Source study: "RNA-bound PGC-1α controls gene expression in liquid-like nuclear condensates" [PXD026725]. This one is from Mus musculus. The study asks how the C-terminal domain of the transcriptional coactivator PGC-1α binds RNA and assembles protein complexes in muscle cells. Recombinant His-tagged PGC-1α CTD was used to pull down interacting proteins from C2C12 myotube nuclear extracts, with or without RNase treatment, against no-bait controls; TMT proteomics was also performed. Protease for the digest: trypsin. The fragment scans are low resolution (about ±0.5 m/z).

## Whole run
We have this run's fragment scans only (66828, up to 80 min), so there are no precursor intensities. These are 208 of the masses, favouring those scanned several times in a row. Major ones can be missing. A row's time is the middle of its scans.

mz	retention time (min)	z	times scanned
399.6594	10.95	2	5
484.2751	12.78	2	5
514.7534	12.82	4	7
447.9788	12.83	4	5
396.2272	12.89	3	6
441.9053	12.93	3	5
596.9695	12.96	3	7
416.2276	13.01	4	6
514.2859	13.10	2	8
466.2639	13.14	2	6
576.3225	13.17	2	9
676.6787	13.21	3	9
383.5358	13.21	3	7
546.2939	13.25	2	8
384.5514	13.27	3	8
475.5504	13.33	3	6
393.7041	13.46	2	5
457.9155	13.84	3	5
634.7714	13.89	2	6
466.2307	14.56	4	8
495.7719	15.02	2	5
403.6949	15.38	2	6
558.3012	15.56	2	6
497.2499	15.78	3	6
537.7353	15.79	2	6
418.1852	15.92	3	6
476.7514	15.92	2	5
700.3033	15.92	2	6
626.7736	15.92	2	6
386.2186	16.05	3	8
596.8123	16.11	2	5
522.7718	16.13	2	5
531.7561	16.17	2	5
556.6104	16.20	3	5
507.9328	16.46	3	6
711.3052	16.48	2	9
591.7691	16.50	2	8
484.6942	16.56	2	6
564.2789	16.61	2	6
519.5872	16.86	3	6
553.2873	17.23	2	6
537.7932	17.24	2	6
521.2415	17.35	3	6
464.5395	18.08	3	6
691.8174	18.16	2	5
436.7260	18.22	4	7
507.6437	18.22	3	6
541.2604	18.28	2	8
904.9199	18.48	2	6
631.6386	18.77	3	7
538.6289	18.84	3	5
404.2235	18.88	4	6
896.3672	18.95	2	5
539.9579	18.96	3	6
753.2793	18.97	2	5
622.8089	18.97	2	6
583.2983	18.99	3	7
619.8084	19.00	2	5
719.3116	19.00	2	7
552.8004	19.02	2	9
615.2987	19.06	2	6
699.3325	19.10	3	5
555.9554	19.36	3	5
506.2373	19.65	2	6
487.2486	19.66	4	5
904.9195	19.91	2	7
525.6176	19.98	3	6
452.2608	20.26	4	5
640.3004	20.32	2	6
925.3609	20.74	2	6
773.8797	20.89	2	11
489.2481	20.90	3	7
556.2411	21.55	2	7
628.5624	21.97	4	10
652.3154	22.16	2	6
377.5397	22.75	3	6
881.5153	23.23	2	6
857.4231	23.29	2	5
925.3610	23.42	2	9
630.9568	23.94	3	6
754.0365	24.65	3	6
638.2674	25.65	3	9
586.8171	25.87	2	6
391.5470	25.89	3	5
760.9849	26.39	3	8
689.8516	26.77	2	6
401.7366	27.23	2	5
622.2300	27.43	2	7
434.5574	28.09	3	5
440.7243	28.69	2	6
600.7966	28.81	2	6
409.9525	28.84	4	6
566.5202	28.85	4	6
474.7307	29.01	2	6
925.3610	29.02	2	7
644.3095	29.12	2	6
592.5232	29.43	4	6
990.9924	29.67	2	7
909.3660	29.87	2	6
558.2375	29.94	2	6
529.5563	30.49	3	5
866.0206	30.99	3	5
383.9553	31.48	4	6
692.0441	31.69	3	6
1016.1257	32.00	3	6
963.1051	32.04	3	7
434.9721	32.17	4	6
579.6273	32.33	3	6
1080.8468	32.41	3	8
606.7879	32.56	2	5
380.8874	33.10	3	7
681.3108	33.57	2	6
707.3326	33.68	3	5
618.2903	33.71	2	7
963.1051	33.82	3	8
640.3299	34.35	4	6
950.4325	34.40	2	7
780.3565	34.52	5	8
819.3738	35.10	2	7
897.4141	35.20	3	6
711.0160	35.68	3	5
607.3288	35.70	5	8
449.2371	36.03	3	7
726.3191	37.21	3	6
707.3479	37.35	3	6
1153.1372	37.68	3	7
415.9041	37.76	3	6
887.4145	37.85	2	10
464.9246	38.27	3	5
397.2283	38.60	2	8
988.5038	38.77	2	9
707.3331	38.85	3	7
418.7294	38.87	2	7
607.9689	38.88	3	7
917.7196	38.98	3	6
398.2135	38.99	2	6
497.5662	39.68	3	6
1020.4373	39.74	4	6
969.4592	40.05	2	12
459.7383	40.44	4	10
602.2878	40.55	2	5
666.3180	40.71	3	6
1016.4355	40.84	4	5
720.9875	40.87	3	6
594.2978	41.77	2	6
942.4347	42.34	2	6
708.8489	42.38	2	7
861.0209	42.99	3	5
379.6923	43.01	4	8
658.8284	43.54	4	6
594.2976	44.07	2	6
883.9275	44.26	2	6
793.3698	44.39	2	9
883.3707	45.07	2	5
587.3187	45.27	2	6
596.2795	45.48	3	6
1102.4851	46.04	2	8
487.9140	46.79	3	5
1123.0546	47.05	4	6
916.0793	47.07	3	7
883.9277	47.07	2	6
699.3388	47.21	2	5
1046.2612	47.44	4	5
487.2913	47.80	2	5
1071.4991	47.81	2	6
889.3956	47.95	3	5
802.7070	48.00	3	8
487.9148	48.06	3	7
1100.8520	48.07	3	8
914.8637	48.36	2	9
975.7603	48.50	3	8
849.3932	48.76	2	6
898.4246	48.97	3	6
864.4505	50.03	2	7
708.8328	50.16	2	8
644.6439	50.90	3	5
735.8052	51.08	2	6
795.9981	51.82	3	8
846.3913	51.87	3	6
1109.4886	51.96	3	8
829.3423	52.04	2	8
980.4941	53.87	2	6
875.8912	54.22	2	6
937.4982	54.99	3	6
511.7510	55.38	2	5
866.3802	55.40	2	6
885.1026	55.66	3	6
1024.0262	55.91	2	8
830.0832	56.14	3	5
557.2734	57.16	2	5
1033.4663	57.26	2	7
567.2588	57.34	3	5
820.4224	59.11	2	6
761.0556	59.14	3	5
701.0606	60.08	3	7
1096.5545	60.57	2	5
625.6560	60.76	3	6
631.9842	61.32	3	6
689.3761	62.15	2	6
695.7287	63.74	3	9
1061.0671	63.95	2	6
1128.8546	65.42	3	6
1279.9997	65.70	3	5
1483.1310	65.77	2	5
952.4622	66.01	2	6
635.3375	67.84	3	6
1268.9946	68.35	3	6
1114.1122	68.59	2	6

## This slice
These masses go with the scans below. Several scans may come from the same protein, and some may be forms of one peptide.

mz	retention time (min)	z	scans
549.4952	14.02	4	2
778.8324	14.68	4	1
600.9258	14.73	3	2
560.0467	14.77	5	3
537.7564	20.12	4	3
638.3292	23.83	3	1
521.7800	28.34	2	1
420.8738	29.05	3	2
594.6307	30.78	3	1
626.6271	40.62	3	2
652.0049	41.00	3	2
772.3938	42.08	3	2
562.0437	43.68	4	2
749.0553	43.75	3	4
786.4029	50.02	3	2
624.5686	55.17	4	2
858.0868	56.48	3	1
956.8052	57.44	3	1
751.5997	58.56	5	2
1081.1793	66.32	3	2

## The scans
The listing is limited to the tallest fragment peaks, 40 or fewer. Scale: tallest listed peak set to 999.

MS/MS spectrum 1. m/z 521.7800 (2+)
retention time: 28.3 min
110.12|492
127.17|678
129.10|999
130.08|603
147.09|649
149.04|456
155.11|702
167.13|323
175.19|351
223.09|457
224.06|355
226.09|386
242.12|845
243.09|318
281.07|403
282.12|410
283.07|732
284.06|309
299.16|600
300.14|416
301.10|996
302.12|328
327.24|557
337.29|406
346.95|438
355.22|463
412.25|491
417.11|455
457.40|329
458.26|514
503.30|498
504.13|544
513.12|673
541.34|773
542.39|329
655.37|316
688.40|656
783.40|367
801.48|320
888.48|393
Matched peaks: 175.19 y(1) +R | 688.40 y(6) | 801.48 y(7) +I | 242.12 b(2) +QI | 355.22 b(3) +I | 541.34 b(5) +DA | 337.29 b(3)-H2O | 327.24 a(3) | 513.12 precursor-H2O++ | 542.39 b(5) M+1
Ranked matches:
1. QIIDATPER | 0.70
2. something unlisted | 0.30
From: Calmodulin-binding transcription activator 2 (Camta2, Q80Y50), if the peptide is right

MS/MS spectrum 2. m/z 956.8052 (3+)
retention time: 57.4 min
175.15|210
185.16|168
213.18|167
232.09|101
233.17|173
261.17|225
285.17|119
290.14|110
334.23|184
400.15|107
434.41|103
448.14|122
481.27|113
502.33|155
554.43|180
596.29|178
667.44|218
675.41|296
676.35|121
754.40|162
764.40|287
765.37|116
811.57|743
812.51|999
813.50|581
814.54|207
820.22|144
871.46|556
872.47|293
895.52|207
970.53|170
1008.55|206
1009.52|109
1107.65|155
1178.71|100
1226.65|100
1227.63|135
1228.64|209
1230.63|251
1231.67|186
Matched peaks: 675.41 y(6) | 871.46 y(8) +PV | 970.53 y(9) +V | 1230.63 y(11) +PY | 895.52 b(8) | 1008.55 b(9) +I | 1107.65 b(10) +V | 554.43 b(10)++ | 1178.71 b(11) +A | 820.22 b(15)++ | 185.16 b(2)-H2O | 764.40 b(7)-H2O | 175.15 a(2) | 676.35 y(6) M+1 | 872.47 y(8) M+1 | 1009.52 b(9) M+1 | 1231.67 y(11) M+1
Ranked matches:
1. TTQAN[Deamidated]KHIIVAC[Carbamidomethyl]EGNPYVPVHFDASV | 0.75
2. TTQ[Deamidated]ANKHIIVAC[Carbamidomethyl]EGNPYVPVHFDASV | 0.10
These differ only in where the modification sits.
From: Ribonuclease pancreatic (RNASE1, P61823, Bos taurus), a common contaminant

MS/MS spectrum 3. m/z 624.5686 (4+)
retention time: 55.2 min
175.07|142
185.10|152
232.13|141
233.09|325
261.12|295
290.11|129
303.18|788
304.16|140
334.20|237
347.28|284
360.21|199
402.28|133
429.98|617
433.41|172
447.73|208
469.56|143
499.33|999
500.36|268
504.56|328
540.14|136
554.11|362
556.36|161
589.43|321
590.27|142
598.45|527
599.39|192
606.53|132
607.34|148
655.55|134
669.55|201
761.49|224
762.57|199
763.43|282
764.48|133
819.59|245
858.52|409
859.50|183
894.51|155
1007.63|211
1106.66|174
Matched peaks: 303.18 y(2) +HF | 499.33 y(4) +PV | 598.45 y(5) +V | 761.49 y(6) +Y | 858.52 y(7) +P | 429.98 y(7)++ | 894.51 b(8) | 447.73 b(8)++ | 1007.63 b(9) +I | 504.56 b(9)++ | 1106.66 b(10) +V | 554.11 b(10)++ | 589.43 b(11)++ +A | 669.55 b(12)++ +C[Carbamidomethyl] | 819.59 b(15)++ +EGN | 185.10 b(2)-H2O | 763.43 b(7)-H2O | 402.28 y(3) or b(4) | 500.36 y(4) M+1 | 599.39 y(5) M+1 | 764.48 b(7)-H2O M+1 | 859.50 y(7) M+1
Ranked matches:
1. TTQANKHIIVAC[Carbamidomethyl]EGNPYVPVHF | 0.99
From: Ribonuclease pancreatic (RNASE1, P61823, Bos taurus), a common contaminant

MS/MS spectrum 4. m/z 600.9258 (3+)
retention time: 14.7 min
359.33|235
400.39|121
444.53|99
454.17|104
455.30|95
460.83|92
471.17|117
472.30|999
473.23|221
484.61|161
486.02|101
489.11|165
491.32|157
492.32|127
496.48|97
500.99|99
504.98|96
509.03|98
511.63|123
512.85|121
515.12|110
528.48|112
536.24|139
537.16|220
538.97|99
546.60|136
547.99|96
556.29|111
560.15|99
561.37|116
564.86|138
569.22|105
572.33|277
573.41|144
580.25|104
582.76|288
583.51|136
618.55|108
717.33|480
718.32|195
Matched peaks: 491.32 y(4) | 717.33 y(6) +PE | 718.32 y(6) M+1
Ranked matches:
1. QDHQSSQSGEPESQEK | 0.90
From: Pre-mRNA-splicing factor 38B (Prpf38b, Q80SY5)

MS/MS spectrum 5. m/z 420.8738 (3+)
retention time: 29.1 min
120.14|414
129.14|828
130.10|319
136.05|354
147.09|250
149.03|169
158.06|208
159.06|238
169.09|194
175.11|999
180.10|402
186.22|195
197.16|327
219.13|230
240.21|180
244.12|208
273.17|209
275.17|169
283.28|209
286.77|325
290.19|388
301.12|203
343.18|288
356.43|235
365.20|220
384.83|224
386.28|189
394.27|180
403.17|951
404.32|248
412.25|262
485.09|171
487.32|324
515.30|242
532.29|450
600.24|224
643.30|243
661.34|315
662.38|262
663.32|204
Matched peaks: 175.11 y(1) +R | 290.19 y(2) +D | 403.17 y(3) +I | 532.29 y(4) +E | 661.34 y(5) +E | 487.32 b(5) | 244.12 b(5)++ | 600.24 b(6) +I | 365.20 b(7)++ +E | 515.30 y(4)-NH3 | 643.30 y(5)-H2O | 412.25 b(4)-H2O | 356.43 b(7)-H2O++ | 273.17 a(3) or y(2)-NH3 | 301.12 b(3) or b(6)++ | 404.32 y(3) M+1
Ranked matches:
1. DGKEGIEEIDR | 0.99
From: Pre-mRNA-splicing factor 38B (Prpf38b, Q80SY5)

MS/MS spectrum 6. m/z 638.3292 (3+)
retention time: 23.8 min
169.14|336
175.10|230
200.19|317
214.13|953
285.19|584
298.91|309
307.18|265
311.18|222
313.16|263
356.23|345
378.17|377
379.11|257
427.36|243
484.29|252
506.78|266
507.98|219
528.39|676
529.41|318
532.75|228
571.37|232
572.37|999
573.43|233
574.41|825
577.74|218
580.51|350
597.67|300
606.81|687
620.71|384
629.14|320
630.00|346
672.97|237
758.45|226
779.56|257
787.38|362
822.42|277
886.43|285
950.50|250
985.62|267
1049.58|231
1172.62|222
Matched peaks: 528.39 y(5) | 787.38 y(8) +GSN[Deamidated] | 1172.62 y(11) +EQQ | 672.97 y(13)++ +AT | 779.56 y(16)++ +AAA | 886.43 y(19)++ +AAA | 214.13 b(3) +AAA | 285.19 b(4) +A | 356.23 b(5) +A | 577.74 y(11)-H2O++ | 529.41 y(5) M+1
Ranked matches:
1. AAAAAAAAATEQQGSN[Deamidated]GPVKK | 0.85
2. something unlisted | 0.15
From: Beta-sarcoglycan (Sgcb, P82349)

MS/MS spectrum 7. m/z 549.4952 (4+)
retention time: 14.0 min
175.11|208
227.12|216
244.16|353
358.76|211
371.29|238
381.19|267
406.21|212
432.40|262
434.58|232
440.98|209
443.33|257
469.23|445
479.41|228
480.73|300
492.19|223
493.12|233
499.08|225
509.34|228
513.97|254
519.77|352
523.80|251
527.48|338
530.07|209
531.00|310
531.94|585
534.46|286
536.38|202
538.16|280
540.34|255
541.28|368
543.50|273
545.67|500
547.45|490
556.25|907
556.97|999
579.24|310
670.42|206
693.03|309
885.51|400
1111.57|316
Matched peaks: 541.28 y(4) | 670.42 y(5) +E | 885.51 y(7) +SQ | 443.33 y(7)++ | 1111.57 y(9) +PE | 556.25 y(9)++ | 371.29 y(9)+++ | 693.03 y(12)++ +SGE | 244.16 b(2) +QD | 381.19 b(3) +H | 509.34 b(4) +Q | 406.21 b(7)++ +SSQ | 227.12 b(2)-NH3 | 492.19 b(4)-NH3 | 579.24 b(5)-NH3 | 469.23 b(9)-H2O++
Ranked matches:
1. QDHQSSQSGEPESQEKEHK | 0.90
From: Pre-mRNA-splicing factor 38B (Prpf38b, Q80SY5)

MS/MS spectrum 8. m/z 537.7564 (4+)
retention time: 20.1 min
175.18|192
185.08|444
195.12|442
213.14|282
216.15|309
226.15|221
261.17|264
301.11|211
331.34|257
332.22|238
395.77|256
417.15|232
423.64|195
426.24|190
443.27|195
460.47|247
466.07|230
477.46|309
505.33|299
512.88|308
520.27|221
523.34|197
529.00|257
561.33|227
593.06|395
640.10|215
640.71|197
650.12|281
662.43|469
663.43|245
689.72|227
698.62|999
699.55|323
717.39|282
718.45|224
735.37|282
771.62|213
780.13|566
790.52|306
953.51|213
Matched peaks: 261.17 y(2) +NK | 332.22 y(3) +A | 460.47 y(4) +Q | 561.33 y(5) +T | 662.43 y(6) +T | 790.52 y(7) +K | 953.51 y(8) +Y | 477.46 y(8)++ | 512.88 y(9)++ +A | 593.06 y(10)++ +C[Carbamidomethyl] | 650.12 y(11)++ +N | 698.62 y(12)++ +P | 466.07 y(12)+++ | 780.13 y(13)++ +Y | 640.10 y(17)+++ | 443.27 y(4)-NH3 | 213.14 b(2)-H2O | 395.77 y(7)++ or y(10)+++ | 663.43 y(6) M+1
Ranked matches:
1. ETGSSKYPNC[Carbamidomethyl]AYKTTQANK | 0.99
From: Ribonuclease pancreatic (RNASE1, P61823, Bos taurus), a common contaminant

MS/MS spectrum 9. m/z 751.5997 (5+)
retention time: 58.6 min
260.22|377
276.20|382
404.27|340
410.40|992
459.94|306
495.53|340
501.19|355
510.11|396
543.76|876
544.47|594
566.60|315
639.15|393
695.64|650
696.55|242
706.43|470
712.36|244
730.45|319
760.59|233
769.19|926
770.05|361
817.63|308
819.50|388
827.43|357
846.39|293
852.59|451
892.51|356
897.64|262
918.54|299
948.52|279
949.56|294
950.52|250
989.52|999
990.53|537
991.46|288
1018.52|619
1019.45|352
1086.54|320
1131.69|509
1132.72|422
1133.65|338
Matched peaks: 260.22 y(2) +LK | 706.43 y(6) | 892.51 y(8) +SV | 989.52 y(9) +P | 1086.54 y(10) +P | 543.76 y(10)++ | 276.20 b(2) +FK | 404.27 b(3) +K | 639.15 b(11)++ | 695.64 b(12)++ +I | 769.19 b(13)++ +F | 817.63 b(14)++ +P | 990.53 y(9) M+1
Ranked matches:
1. FKKPGSKNFQNIFPPSATLHLSNIPPSVSEDDLK via the M+1 peak | 0.90
From: Polypyrimidine tract-binding protein 1 (Ptbp1, P17225)

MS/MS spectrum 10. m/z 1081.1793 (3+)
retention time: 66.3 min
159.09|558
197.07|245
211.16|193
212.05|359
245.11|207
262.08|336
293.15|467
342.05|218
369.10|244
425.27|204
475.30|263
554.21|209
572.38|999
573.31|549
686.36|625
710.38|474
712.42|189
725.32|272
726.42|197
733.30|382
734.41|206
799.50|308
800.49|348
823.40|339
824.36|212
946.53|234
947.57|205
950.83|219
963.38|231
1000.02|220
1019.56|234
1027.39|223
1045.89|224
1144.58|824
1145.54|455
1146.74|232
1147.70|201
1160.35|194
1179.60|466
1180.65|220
Matched peaks: 262.08 y(2) +DK | 475.30 y(4) +NV | 572.38 y(5) +P | 686.36 y(6) +N | 799.50 y(7) +L | 946.53 y(8) +F | 1144.58 y(10) +PT | 725.32 b(7) | 1179.60 b(11) | 245.11 y(2)-NH3 | 211.16 b(2)-H2O | 159.09 W immonium | 1145.54 y(10) M+1 | 1180.65 b(11) M+1
Ranked matches:
1. EVQPPSSPEDIPVYEEDWPTFLNPNVDK | 0.90
From: Extracellular matrix protein 1 (Ecm1, Q61508)

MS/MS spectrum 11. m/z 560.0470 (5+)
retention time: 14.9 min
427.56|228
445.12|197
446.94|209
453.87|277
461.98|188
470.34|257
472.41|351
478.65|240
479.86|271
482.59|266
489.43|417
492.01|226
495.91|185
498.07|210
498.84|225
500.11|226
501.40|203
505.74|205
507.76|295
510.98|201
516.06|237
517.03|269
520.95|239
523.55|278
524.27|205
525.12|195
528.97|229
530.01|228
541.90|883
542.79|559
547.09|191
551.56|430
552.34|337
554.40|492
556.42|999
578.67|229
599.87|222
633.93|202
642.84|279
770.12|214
Matched peaks: nothing assigned
Ranked matches:
1. DQSDRQDHQSSQSGEPESQEKEHK | 0.90
From: Pre-mRNA-splicing factor 38B (Prpf38b, Q80SY5)

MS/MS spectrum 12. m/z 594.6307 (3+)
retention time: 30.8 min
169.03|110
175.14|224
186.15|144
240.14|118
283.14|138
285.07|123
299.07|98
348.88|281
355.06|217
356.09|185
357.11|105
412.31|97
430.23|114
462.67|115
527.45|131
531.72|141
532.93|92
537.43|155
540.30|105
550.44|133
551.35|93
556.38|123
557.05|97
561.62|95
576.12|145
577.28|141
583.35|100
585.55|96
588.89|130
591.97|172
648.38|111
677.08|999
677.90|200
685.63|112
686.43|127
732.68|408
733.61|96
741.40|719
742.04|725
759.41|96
Matched peaks: 175.14 y(1) +R | 540.30 y(4) +HVE | 348.88 y(5)++ +R | 462.67 y(7)++ +ID | 527.45 y(8)++ +E | 591.97 y(9)++ +E | 648.38 y(10)++ +I | 677.08 y(11)++ +G | 741.40 y(12)++ +E | 430.23 b(4) | 283.14 b(3)-H2O | 588.89 precursor-H2O+++
Ranked matches:
1. DGKEGIEEIDRHVER | 0.99
From: Pre-mRNA-splicing factor 38B (Prpf38b, Q80SY5)

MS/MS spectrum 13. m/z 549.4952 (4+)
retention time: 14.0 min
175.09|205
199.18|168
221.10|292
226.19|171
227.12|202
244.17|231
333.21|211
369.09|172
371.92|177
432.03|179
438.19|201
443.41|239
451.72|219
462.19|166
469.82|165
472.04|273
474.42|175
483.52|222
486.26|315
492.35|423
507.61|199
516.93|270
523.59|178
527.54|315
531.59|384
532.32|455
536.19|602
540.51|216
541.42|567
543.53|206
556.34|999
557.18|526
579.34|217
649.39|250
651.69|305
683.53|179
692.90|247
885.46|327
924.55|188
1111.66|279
The same precursor as scan 7 and at about the same time. Recurring here: scan 7's b(2), y(4), y(7), y(7)++, y(9), y(9)++ and y(12)++.
Matched peaks: 541.42 y(4) | 885.46 y(7) +SQE | 443.41 y(7)++ | 1111.66 y(9) +PE | 556.34 y(9)++ | 649.39 y(11)++ +GE | 692.90 y(12)++ +S | 651.69 y(17)+++ | 244.17 b(2) +QD | 683.53 b(6) | 226.19 b(2)-H2O | 227.12 b(2)-NH3 | 492.35 b(4)-NH3 | 579.34 b(5)-NH3
Ranked matches:
1. QDHQSSQSGEPESQEKEHK | 0.90
From: Pre-mRNA-splicing factor 38B (Prpf38b, Q80SY5)

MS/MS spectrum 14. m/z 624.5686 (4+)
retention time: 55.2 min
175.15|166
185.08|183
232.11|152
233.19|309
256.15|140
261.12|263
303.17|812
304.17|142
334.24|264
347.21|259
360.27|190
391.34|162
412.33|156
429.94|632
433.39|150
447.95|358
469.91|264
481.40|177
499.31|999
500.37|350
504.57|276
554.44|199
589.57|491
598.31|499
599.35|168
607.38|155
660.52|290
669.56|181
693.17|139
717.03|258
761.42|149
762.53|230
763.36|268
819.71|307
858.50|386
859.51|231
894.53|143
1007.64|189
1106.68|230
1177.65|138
The same precursor as scan 3 and at about the same time. The peaks in common include scan 3's b(12)++, b(15)++, y(2), y(4), y(5), y(6), y(7) and y(7)++.
Matched peaks: 303.17 y(2) +HF | 499.31 y(4) +PV | 598.31 y(5) +V | 761.42 y(6) +Y | 858.50 y(7) +P | 429.94 y(7)++ | 391.34 b(7)++ | 894.53 b(8) +I | 447.95 b(8)++ | 1007.64 b(9) +I | 504.57 b(9)++ | 1106.68 b(10) +V | 1177.65 b(11) +A | 589.57 b(11)++ | 669.56 b(12)++ +C[Carbamidomethyl] | 762.53 b(14)++ +EG | 819.71 b(15)++ +N | 185.08 b(2)-H2O | 763.36 b(7)-H2O | 175.15 a(2) | 500.37 y(4) M+1 | 599.35 y(5) M+1 | 859.51 y(7) M+1
Ranked matches:
1. TTQANKHIIVAC[Carbamidomethyl]EGNPYVPVHF | 0.99
From: Ribonuclease pancreatic (RNASE1, P61823, Bos taurus), a common contaminant

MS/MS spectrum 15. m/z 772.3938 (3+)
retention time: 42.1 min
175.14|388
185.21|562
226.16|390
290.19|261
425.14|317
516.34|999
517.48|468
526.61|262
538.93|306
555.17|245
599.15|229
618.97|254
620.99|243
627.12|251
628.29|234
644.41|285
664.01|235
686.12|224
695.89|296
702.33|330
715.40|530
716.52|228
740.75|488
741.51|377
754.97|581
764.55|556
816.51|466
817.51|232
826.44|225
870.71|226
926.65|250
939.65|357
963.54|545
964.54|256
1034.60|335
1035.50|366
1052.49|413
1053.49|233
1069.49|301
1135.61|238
Matched peaks: 175.14 y(1) +R | 290.19 y(2) +D | 516.34 y(4) +PE | 644.41 y(5) +K | 715.40 y(6) +A | 816.51 y(7) +T | 963.54 y(8) +F | 1034.60 y(9) +A | 1135.61 y(10) +T | 939.65 y(16)++ | 1052.49 y(18)++ +PK | 185.21 a(2) | 517.48 y(4) M+1 | 716.52 y(6) M+1 | 817.51 y(7) M+1 | 964.54 y(8) M+1
Ranked matches:
1. LVPKHEEEAFTAFTAKPEDR | 0.99
From: Small ribosomal subunit protein mS34 (Mrps34, Q9JIK9)

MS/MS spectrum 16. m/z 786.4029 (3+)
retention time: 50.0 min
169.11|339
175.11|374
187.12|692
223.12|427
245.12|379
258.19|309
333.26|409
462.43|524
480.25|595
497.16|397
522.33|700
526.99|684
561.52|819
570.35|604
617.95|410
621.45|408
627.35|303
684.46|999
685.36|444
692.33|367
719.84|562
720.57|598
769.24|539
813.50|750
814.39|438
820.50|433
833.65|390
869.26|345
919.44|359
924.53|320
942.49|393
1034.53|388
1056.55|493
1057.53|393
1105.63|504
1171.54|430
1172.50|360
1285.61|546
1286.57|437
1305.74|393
Matched peaks: 522.33 y(4) | 621.45 y(5) +V | 692.33 y(6) +A | 820.50 y(7) +Q | 919.44 y(8) +V | 1034.53 y(9) +D | 1105.63 y(10) +A | 1305.74 y(12) +SL | 462.43 b(8)++ | 526.99 b(9)++ +E | 570.35 b(10)++ +S | 719.84 b(13)++ +LAD | 833.65 b(15)++ +VQ | 869.26 b(16)++ +A
Ranked matches:
1. KPVNTFVHESLADVQAVC[Carbamidomethyl]SQK | 0.99
From: Ribonuclease pancreatic (RNASE1, P61823, Bos taurus), a common contaminant

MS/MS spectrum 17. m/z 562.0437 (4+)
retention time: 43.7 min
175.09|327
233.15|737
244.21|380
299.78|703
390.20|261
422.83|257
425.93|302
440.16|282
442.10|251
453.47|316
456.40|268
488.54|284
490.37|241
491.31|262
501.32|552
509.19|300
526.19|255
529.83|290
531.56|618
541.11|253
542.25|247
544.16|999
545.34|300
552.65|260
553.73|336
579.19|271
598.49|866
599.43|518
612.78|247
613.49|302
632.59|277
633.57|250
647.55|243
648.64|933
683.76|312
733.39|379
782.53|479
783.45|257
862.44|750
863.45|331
Matched peaks: 175.09 y(1) +R | 501.32 y(4) +PQT | 598.49 y(5) +P | 299.78 y(5)++ | 782.53 y(7) +PS | 526.19 b(4) | 453.47 b(7)++ +LHE | 531.56 b(9)++ +VG | 648.64 b(11)++ +YA | 683.76 b(12)++ +A | 456.40 b(12)+++ | 233.15 a(2) | 783.45 y(7) M+1
Ranked matches:
1. LFQHLHEVGYAAPPSPPQTR | 0.99
From: Extracellular matrix protein 1 (Ecm1, Q61508)

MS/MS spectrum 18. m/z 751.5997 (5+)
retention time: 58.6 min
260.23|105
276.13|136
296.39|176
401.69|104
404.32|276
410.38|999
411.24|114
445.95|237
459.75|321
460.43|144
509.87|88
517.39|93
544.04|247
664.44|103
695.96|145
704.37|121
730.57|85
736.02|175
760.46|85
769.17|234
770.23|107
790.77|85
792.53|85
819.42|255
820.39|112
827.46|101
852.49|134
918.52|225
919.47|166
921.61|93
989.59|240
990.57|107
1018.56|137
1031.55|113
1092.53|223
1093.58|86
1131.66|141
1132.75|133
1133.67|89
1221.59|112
Matched peaks: 260.23 y(2) +LK | 989.59 y(9) | 544.04 y(10)++ +P | 276.13 b(2) +FK | 404.32 b(3) +K | 769.17 b(13)++ | 852.49 b(23)+++ | 990.57 y(9) M+1
Ranked matches:
1. FKKPGSKNFQNIFPPSATLHLSNIPPSVSEDDLK via the M+1 peak | 0.85
2. something unlisted | 0.15
From: Polypyrimidine tract-binding protein 1 (Ptbp1, P17225)

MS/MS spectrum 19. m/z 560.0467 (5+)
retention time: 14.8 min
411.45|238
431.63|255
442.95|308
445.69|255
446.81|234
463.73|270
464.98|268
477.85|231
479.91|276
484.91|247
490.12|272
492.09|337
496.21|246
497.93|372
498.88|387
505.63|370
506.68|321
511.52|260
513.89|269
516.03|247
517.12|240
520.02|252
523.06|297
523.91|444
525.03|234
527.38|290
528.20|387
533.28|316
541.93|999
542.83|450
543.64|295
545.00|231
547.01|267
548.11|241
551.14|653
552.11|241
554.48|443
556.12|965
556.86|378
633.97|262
Matched peaks: nothing assigned
Ranked matches:
1. DQSDRQDHQSSQSGEPESQEKEHK | 0.60
2. something unlisted | 0.40
From: Pre-mRNA-splicing factor 38B (Prpf38b, Q80SY5), if the peptide is right

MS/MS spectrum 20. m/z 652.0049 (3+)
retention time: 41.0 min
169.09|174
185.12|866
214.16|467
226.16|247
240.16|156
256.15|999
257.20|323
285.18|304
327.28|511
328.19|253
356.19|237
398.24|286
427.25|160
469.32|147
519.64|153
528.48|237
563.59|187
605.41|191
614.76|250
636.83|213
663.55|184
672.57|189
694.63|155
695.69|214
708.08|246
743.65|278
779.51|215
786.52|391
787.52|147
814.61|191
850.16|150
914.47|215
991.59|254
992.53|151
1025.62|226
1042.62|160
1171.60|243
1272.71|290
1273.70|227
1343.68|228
Matched peaks: 528.48 y(5) | 786.52 y(8) +GSN | 914.47 y(9) +Q | 1042.62 y(10) +Q | 1171.60 y(11) +E | 1272.71 y(12) +T | 636.83 y(12)++ | 1343.68 y(13) +A | 672.57 y(13)++ | 708.08 y(14)++ +A | 743.65 y(15)++ +A | 519.64 y(16)+++ +A | 814.61 y(17)++ +A | 850.16 y(18)++ +A | 185.12 b(2) +[Acetyl]-AA | 256.15 b(3) +A | 327.28 b(4) +A | 398.24 b(5) +A | 469.32 b(6) +A | 663.55 y(13)-H2O++ | 356.19 y(3)-H2O or y(7)-H2O++ | 787.52 y(8) M+1 | 1273.70 y(12) M+1
Ranked matches:
1. [Acetyl]-AAAAAAAAATEQQGSNGPVKK | 0.99
From: Beta-sarcoglycan (Sgcb, P82349)

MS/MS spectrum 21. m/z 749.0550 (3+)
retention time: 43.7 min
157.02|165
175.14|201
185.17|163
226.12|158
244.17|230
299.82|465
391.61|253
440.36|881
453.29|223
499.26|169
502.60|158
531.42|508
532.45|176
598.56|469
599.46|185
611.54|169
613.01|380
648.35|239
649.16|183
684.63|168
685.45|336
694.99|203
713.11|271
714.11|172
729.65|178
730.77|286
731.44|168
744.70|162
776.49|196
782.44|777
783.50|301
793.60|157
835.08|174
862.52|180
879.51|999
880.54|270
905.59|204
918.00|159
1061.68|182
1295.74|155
Same neutral mass as scan 17, in a different charge state and at about the same time. The peaks in common include scan 17's b(7)++, b(9)++, b(11)++, y(1), y(5), y(5)++ and y(7).
Matched peaks: 175.14 y(1) +R | 598.56 y(5) | 299.82 y(5)++ | 685.45 y(6) +S | 782.44 y(7) +P | 879.51 y(8) +P | 440.36 y(8)++ | 776.49 b(6) | 905.59 b(7) +E | 453.29 b(7)++ | 1061.68 b(9) +VG | 531.42 b(9)++ | 613.01 b(10)++ +Y | 1295.74 b(11) +A | 648.35 b(11)++ | 862.52 y(8)-NH3 | 599.46 y(5) M+1 | 783.50 y(7) M+1 | 880.54 y(8) M+1
Ranked matches:
1. LFQHLHEVGYAAPPSPPQTR | 0.99
From: Extracellular matrix protein 1 (Ecm1, Q61508)

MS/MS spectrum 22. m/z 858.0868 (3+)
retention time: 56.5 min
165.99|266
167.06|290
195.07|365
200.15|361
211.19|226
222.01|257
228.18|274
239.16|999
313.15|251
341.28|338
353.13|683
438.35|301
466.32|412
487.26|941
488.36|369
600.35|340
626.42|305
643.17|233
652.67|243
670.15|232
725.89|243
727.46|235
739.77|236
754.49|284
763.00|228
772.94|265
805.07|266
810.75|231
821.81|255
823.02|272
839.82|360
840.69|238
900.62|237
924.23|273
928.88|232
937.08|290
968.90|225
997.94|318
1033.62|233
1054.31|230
Matched peaks: 487.26 y(5) | 600.35 y(6) +L | 626.42 y(11)++ | 924.23 y(16)++ | 997.94 y(17)++ +F | 1054.31 y(18)++ +L | 239.16 b(2) +TH | 353.13 b(3) +N | 466.32 b(4) +I | 228.18 y(2)-H2O | 211.19 a(2) | 488.36 y(5) M+1
Ranked matches:
1. THNILFSTDYETHEFHLPSGVK | 0.90
From: Beta-sarcoglycan (Sgcb, P82349)

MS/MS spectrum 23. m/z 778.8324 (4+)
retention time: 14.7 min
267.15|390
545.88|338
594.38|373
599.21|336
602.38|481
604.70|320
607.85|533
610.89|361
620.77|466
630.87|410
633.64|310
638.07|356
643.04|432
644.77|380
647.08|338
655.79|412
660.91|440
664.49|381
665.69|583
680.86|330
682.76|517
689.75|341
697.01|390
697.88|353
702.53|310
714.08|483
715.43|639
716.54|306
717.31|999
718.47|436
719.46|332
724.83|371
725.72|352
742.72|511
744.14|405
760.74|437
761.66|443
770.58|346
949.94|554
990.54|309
Matched peaks: 717.31 y(6) | 990.54 y(9) +SGE | 267.15 b(2) +EH | 718.47 y(6) M+1
Ranked matches:
1. EHNDSKDQSDRQDHQSSQSGEPESQEK | 0.60
2. something unlisted | 0.40
From: Pre-mRNA-splicing factor 38B (Prpf38b, Q80SY5), if the peptide is right

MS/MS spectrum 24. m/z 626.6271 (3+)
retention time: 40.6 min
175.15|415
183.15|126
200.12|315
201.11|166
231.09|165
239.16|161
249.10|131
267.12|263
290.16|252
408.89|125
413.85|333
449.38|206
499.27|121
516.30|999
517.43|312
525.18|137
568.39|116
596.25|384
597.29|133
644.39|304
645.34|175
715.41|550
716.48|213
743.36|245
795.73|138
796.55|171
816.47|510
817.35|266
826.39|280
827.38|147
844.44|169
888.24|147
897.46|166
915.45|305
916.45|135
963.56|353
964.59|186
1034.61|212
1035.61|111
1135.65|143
Relative to scan 15, this peptide measures about 437.30 Da lighter. Shared peaks include that scan's y(2), y(4), y(5), y(6), y(7), y(8), y(9) and y(10).
Matched peaks: 175.15 y(1) +R | 290.16 y(2) +D | 516.30 y(4) +PE | 644.39 y(5) +K | 715.41 y(6) +A | 816.47 y(7) +T | 408.89 y(7)++ | 963.56 y(8) +F | 1034.61 y(9) +A | 1135.65 y(10) +T | 568.39 y(10)++ | 267.12 b(2) +HE | 525.18 b(4) +EE | 596.25 b(5) +A | 743.36 b(6) +F | 844.44 b(7) +T | 915.45 b(8) +A | 499.27 y(4)-NH3 | 249.10 b(2)-H2O | 826.39 b(7)-H2O | 897.46 b(8)-H2O | 449.38 b(8)-H2O++ | 239.16 a(2) | 517.43 y(4) M+1 | 597.29 b(5) M+1 | 716.48 y(6) M+1 | 817.35 y(7) M+1 | 827.38 b(7)-H2O M+1 | 916.45 b(8) M+1 | 964.59 y(8) M+1 | 1035.61 y(9) M+1
Ranked matches:
1. HEEEAFTAFTAKPEDR | 0.99
From: Small ribosomal subunit protein mS34 (Mrps34, Q9JIK9)

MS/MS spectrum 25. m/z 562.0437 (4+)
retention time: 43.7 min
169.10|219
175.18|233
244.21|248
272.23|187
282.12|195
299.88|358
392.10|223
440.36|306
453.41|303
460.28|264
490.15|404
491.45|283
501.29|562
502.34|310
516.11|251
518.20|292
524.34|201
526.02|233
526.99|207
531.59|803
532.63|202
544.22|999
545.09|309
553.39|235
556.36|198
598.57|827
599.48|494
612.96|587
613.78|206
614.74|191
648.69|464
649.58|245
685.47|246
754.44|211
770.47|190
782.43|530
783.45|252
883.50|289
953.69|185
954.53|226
The same precursor as scan 17 and at about the same time. Shared peaks include that scan's b(7)++, b(9)++, b(11)++, y(1), y(4), y(5), y(5)++ and y(7).
Matched peaks: 175.18 y(1) +R | 501.29 y(4) +PQT | 598.57 y(5) +P | 299.88 y(5)++ | 685.47 y(6) +S | 782.43 y(7) +P | 440.36 y(8)++ +P | 453.41 b(7)++ | 531.59 b(9)++ +VG | 612.96 b(10)++ +Y | 648.69 b(11)++ +A | 783.45 y(7) M+1
Ranked matches:
1. LFQHLHEVGYAAPPSPPQTR | 0.99
From: Extracellular matrix protein 1 (Ecm1, Q61508)

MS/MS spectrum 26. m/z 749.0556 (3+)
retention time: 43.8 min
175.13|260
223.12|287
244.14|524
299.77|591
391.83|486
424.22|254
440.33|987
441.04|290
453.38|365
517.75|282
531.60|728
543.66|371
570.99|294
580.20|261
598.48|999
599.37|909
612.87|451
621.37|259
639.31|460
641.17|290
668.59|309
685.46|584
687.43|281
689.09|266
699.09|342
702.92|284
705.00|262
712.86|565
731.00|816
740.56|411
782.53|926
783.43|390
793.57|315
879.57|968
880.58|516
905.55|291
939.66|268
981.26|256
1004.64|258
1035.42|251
Same neutral mass as scan 17, in a different charge state and at about the same time. Shared peaks include that scan's b(7)++, b(9)++, y(1), y(5), y(5)++ and y(7).
Matched peaks: 175.13 y(1) +R | 598.48 y(5) | 299.77 y(5)++ | 685.46 y(6) +S | 782.53 y(7) +P | 391.83 y(7)++ | 879.57 y(8) +P | 440.33 y(8)++ | 905.55 b(7) | 453.38 b(7)++ | 1004.64 b(8) +V | 531.60 b(9)++ +G | 612.87 b(10)++ +Y | 621.37 y(12)++ or b(5)-H2O | 639.31 b(5) or b(11)-H2O++ | 783.43 y(7) M+1 | 880.58 y(8) M+1
Ranked matches:
1. LFQHLHEVGYAAPPSPPQTR | 0.99
From: Extracellular matrix protein 1 (Ecm1, Q61508)

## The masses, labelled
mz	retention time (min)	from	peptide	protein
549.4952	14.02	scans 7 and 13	QDHQSSQSGEPESQEKEHK	Prpf38b
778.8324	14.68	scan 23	EHNDSKDQSDRQDHQSSQSGEPESQEK (uncertain)	Prpf38b, if the peptide is right
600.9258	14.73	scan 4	QDHQSSQSGEPESQEK	Prpf38b
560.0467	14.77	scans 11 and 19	DQSDRQDHQSSQSGEPESQEKEHK	Prpf38b
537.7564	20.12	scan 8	ETGSSKYPNC[Carbamidomethyl]AYKTTQANK	RNASE1 of Bos taurus, a contaminant
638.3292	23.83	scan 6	AAAAAAAAATEQQGSN[Deamidated]GPVKK	Sgcb
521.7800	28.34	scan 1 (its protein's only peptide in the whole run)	QIIDATPER (uncertain)	Camta2, if the peptide is right (rests on one peptide)
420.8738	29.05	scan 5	DGKEGIEEIDR	Prpf38b
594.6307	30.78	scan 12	DGKEGIEEIDRHVER	Prpf38b
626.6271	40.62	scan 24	HEEEAFTAFTAKPEDR	Mrps34
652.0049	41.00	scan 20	[Acetyl]-AAAAAAAAATEQQGSNGPVKK	Sgcb
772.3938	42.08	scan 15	LVPKHEEEAFTAFTAKPEDR	Mrps34
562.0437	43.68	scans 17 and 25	LFQHLHEVGYAAPPSPPQTR	Ecm1
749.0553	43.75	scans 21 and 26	LFQHLHEVGYAAPPSPPQTR	Ecm1
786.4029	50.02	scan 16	KPVNTFVHESLADVQAVC[Carbamidomethyl]SQK	RNASE1 of Bos taurus, a contaminant
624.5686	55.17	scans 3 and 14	TTQANKHIIVAC[Carbamidomethyl]EGNPYVPVHF	RNASE1 of Bos taurus, a contaminant
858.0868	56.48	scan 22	THNILFSTDYETHEFHLPSGVK	Sgcb
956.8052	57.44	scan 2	TTQAN[Deamidated]KHIIVAC[Carbamidomethyl]EGNPYVPVHFDASV (site uncertain)	RNASE1 of Bos taurus, a contaminant
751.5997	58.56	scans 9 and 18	FKKPGSKNFQNIFPPSATLHLSNIPPSVSEDDLK via the M+1 peak	Ptbp1
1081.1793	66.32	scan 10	EVQPPSSPEDIPVYEEDWPTFLNPNVDK	Ecm1

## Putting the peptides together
- Scans 2, 3, 8, 14 and 16: 4 peptides of Ribonuclease pancreatic (RNASE1, P61823, Bos taurus), a common contaminant. These scans cover residues 67-87 and 112-150 of its 150 residues.
- Scans 4, 5, 7, 11, 12 and 13: 5 peptides of Pre-mRNA-splicing factor 38B (Prpf38b, Q80SY5). These scans cover residues 244-258 and 513-536 of its 542 residues. Scans 19 and 23 may belong here too.
- Scans 6, 20 and 22: 2 peptides of Beta-sarcoglycan (Sgcb, P82349). These scans cover residues 2-22 and 177-198 of its 320 residues.
- Scans 10, 17, 21, 25 and 26: 2 peptides of Extracellular matrix protein 1 (Ecm1, Q61508). These scans cover residues 38-57 and 79-106 of its 559 residues.
- Scans 15 and 24: 2 peptides of Small ribosomal subunit protein mS34 (Mrps34, Q9JIK9). These scans cover residues 141-160 of its 218 residues.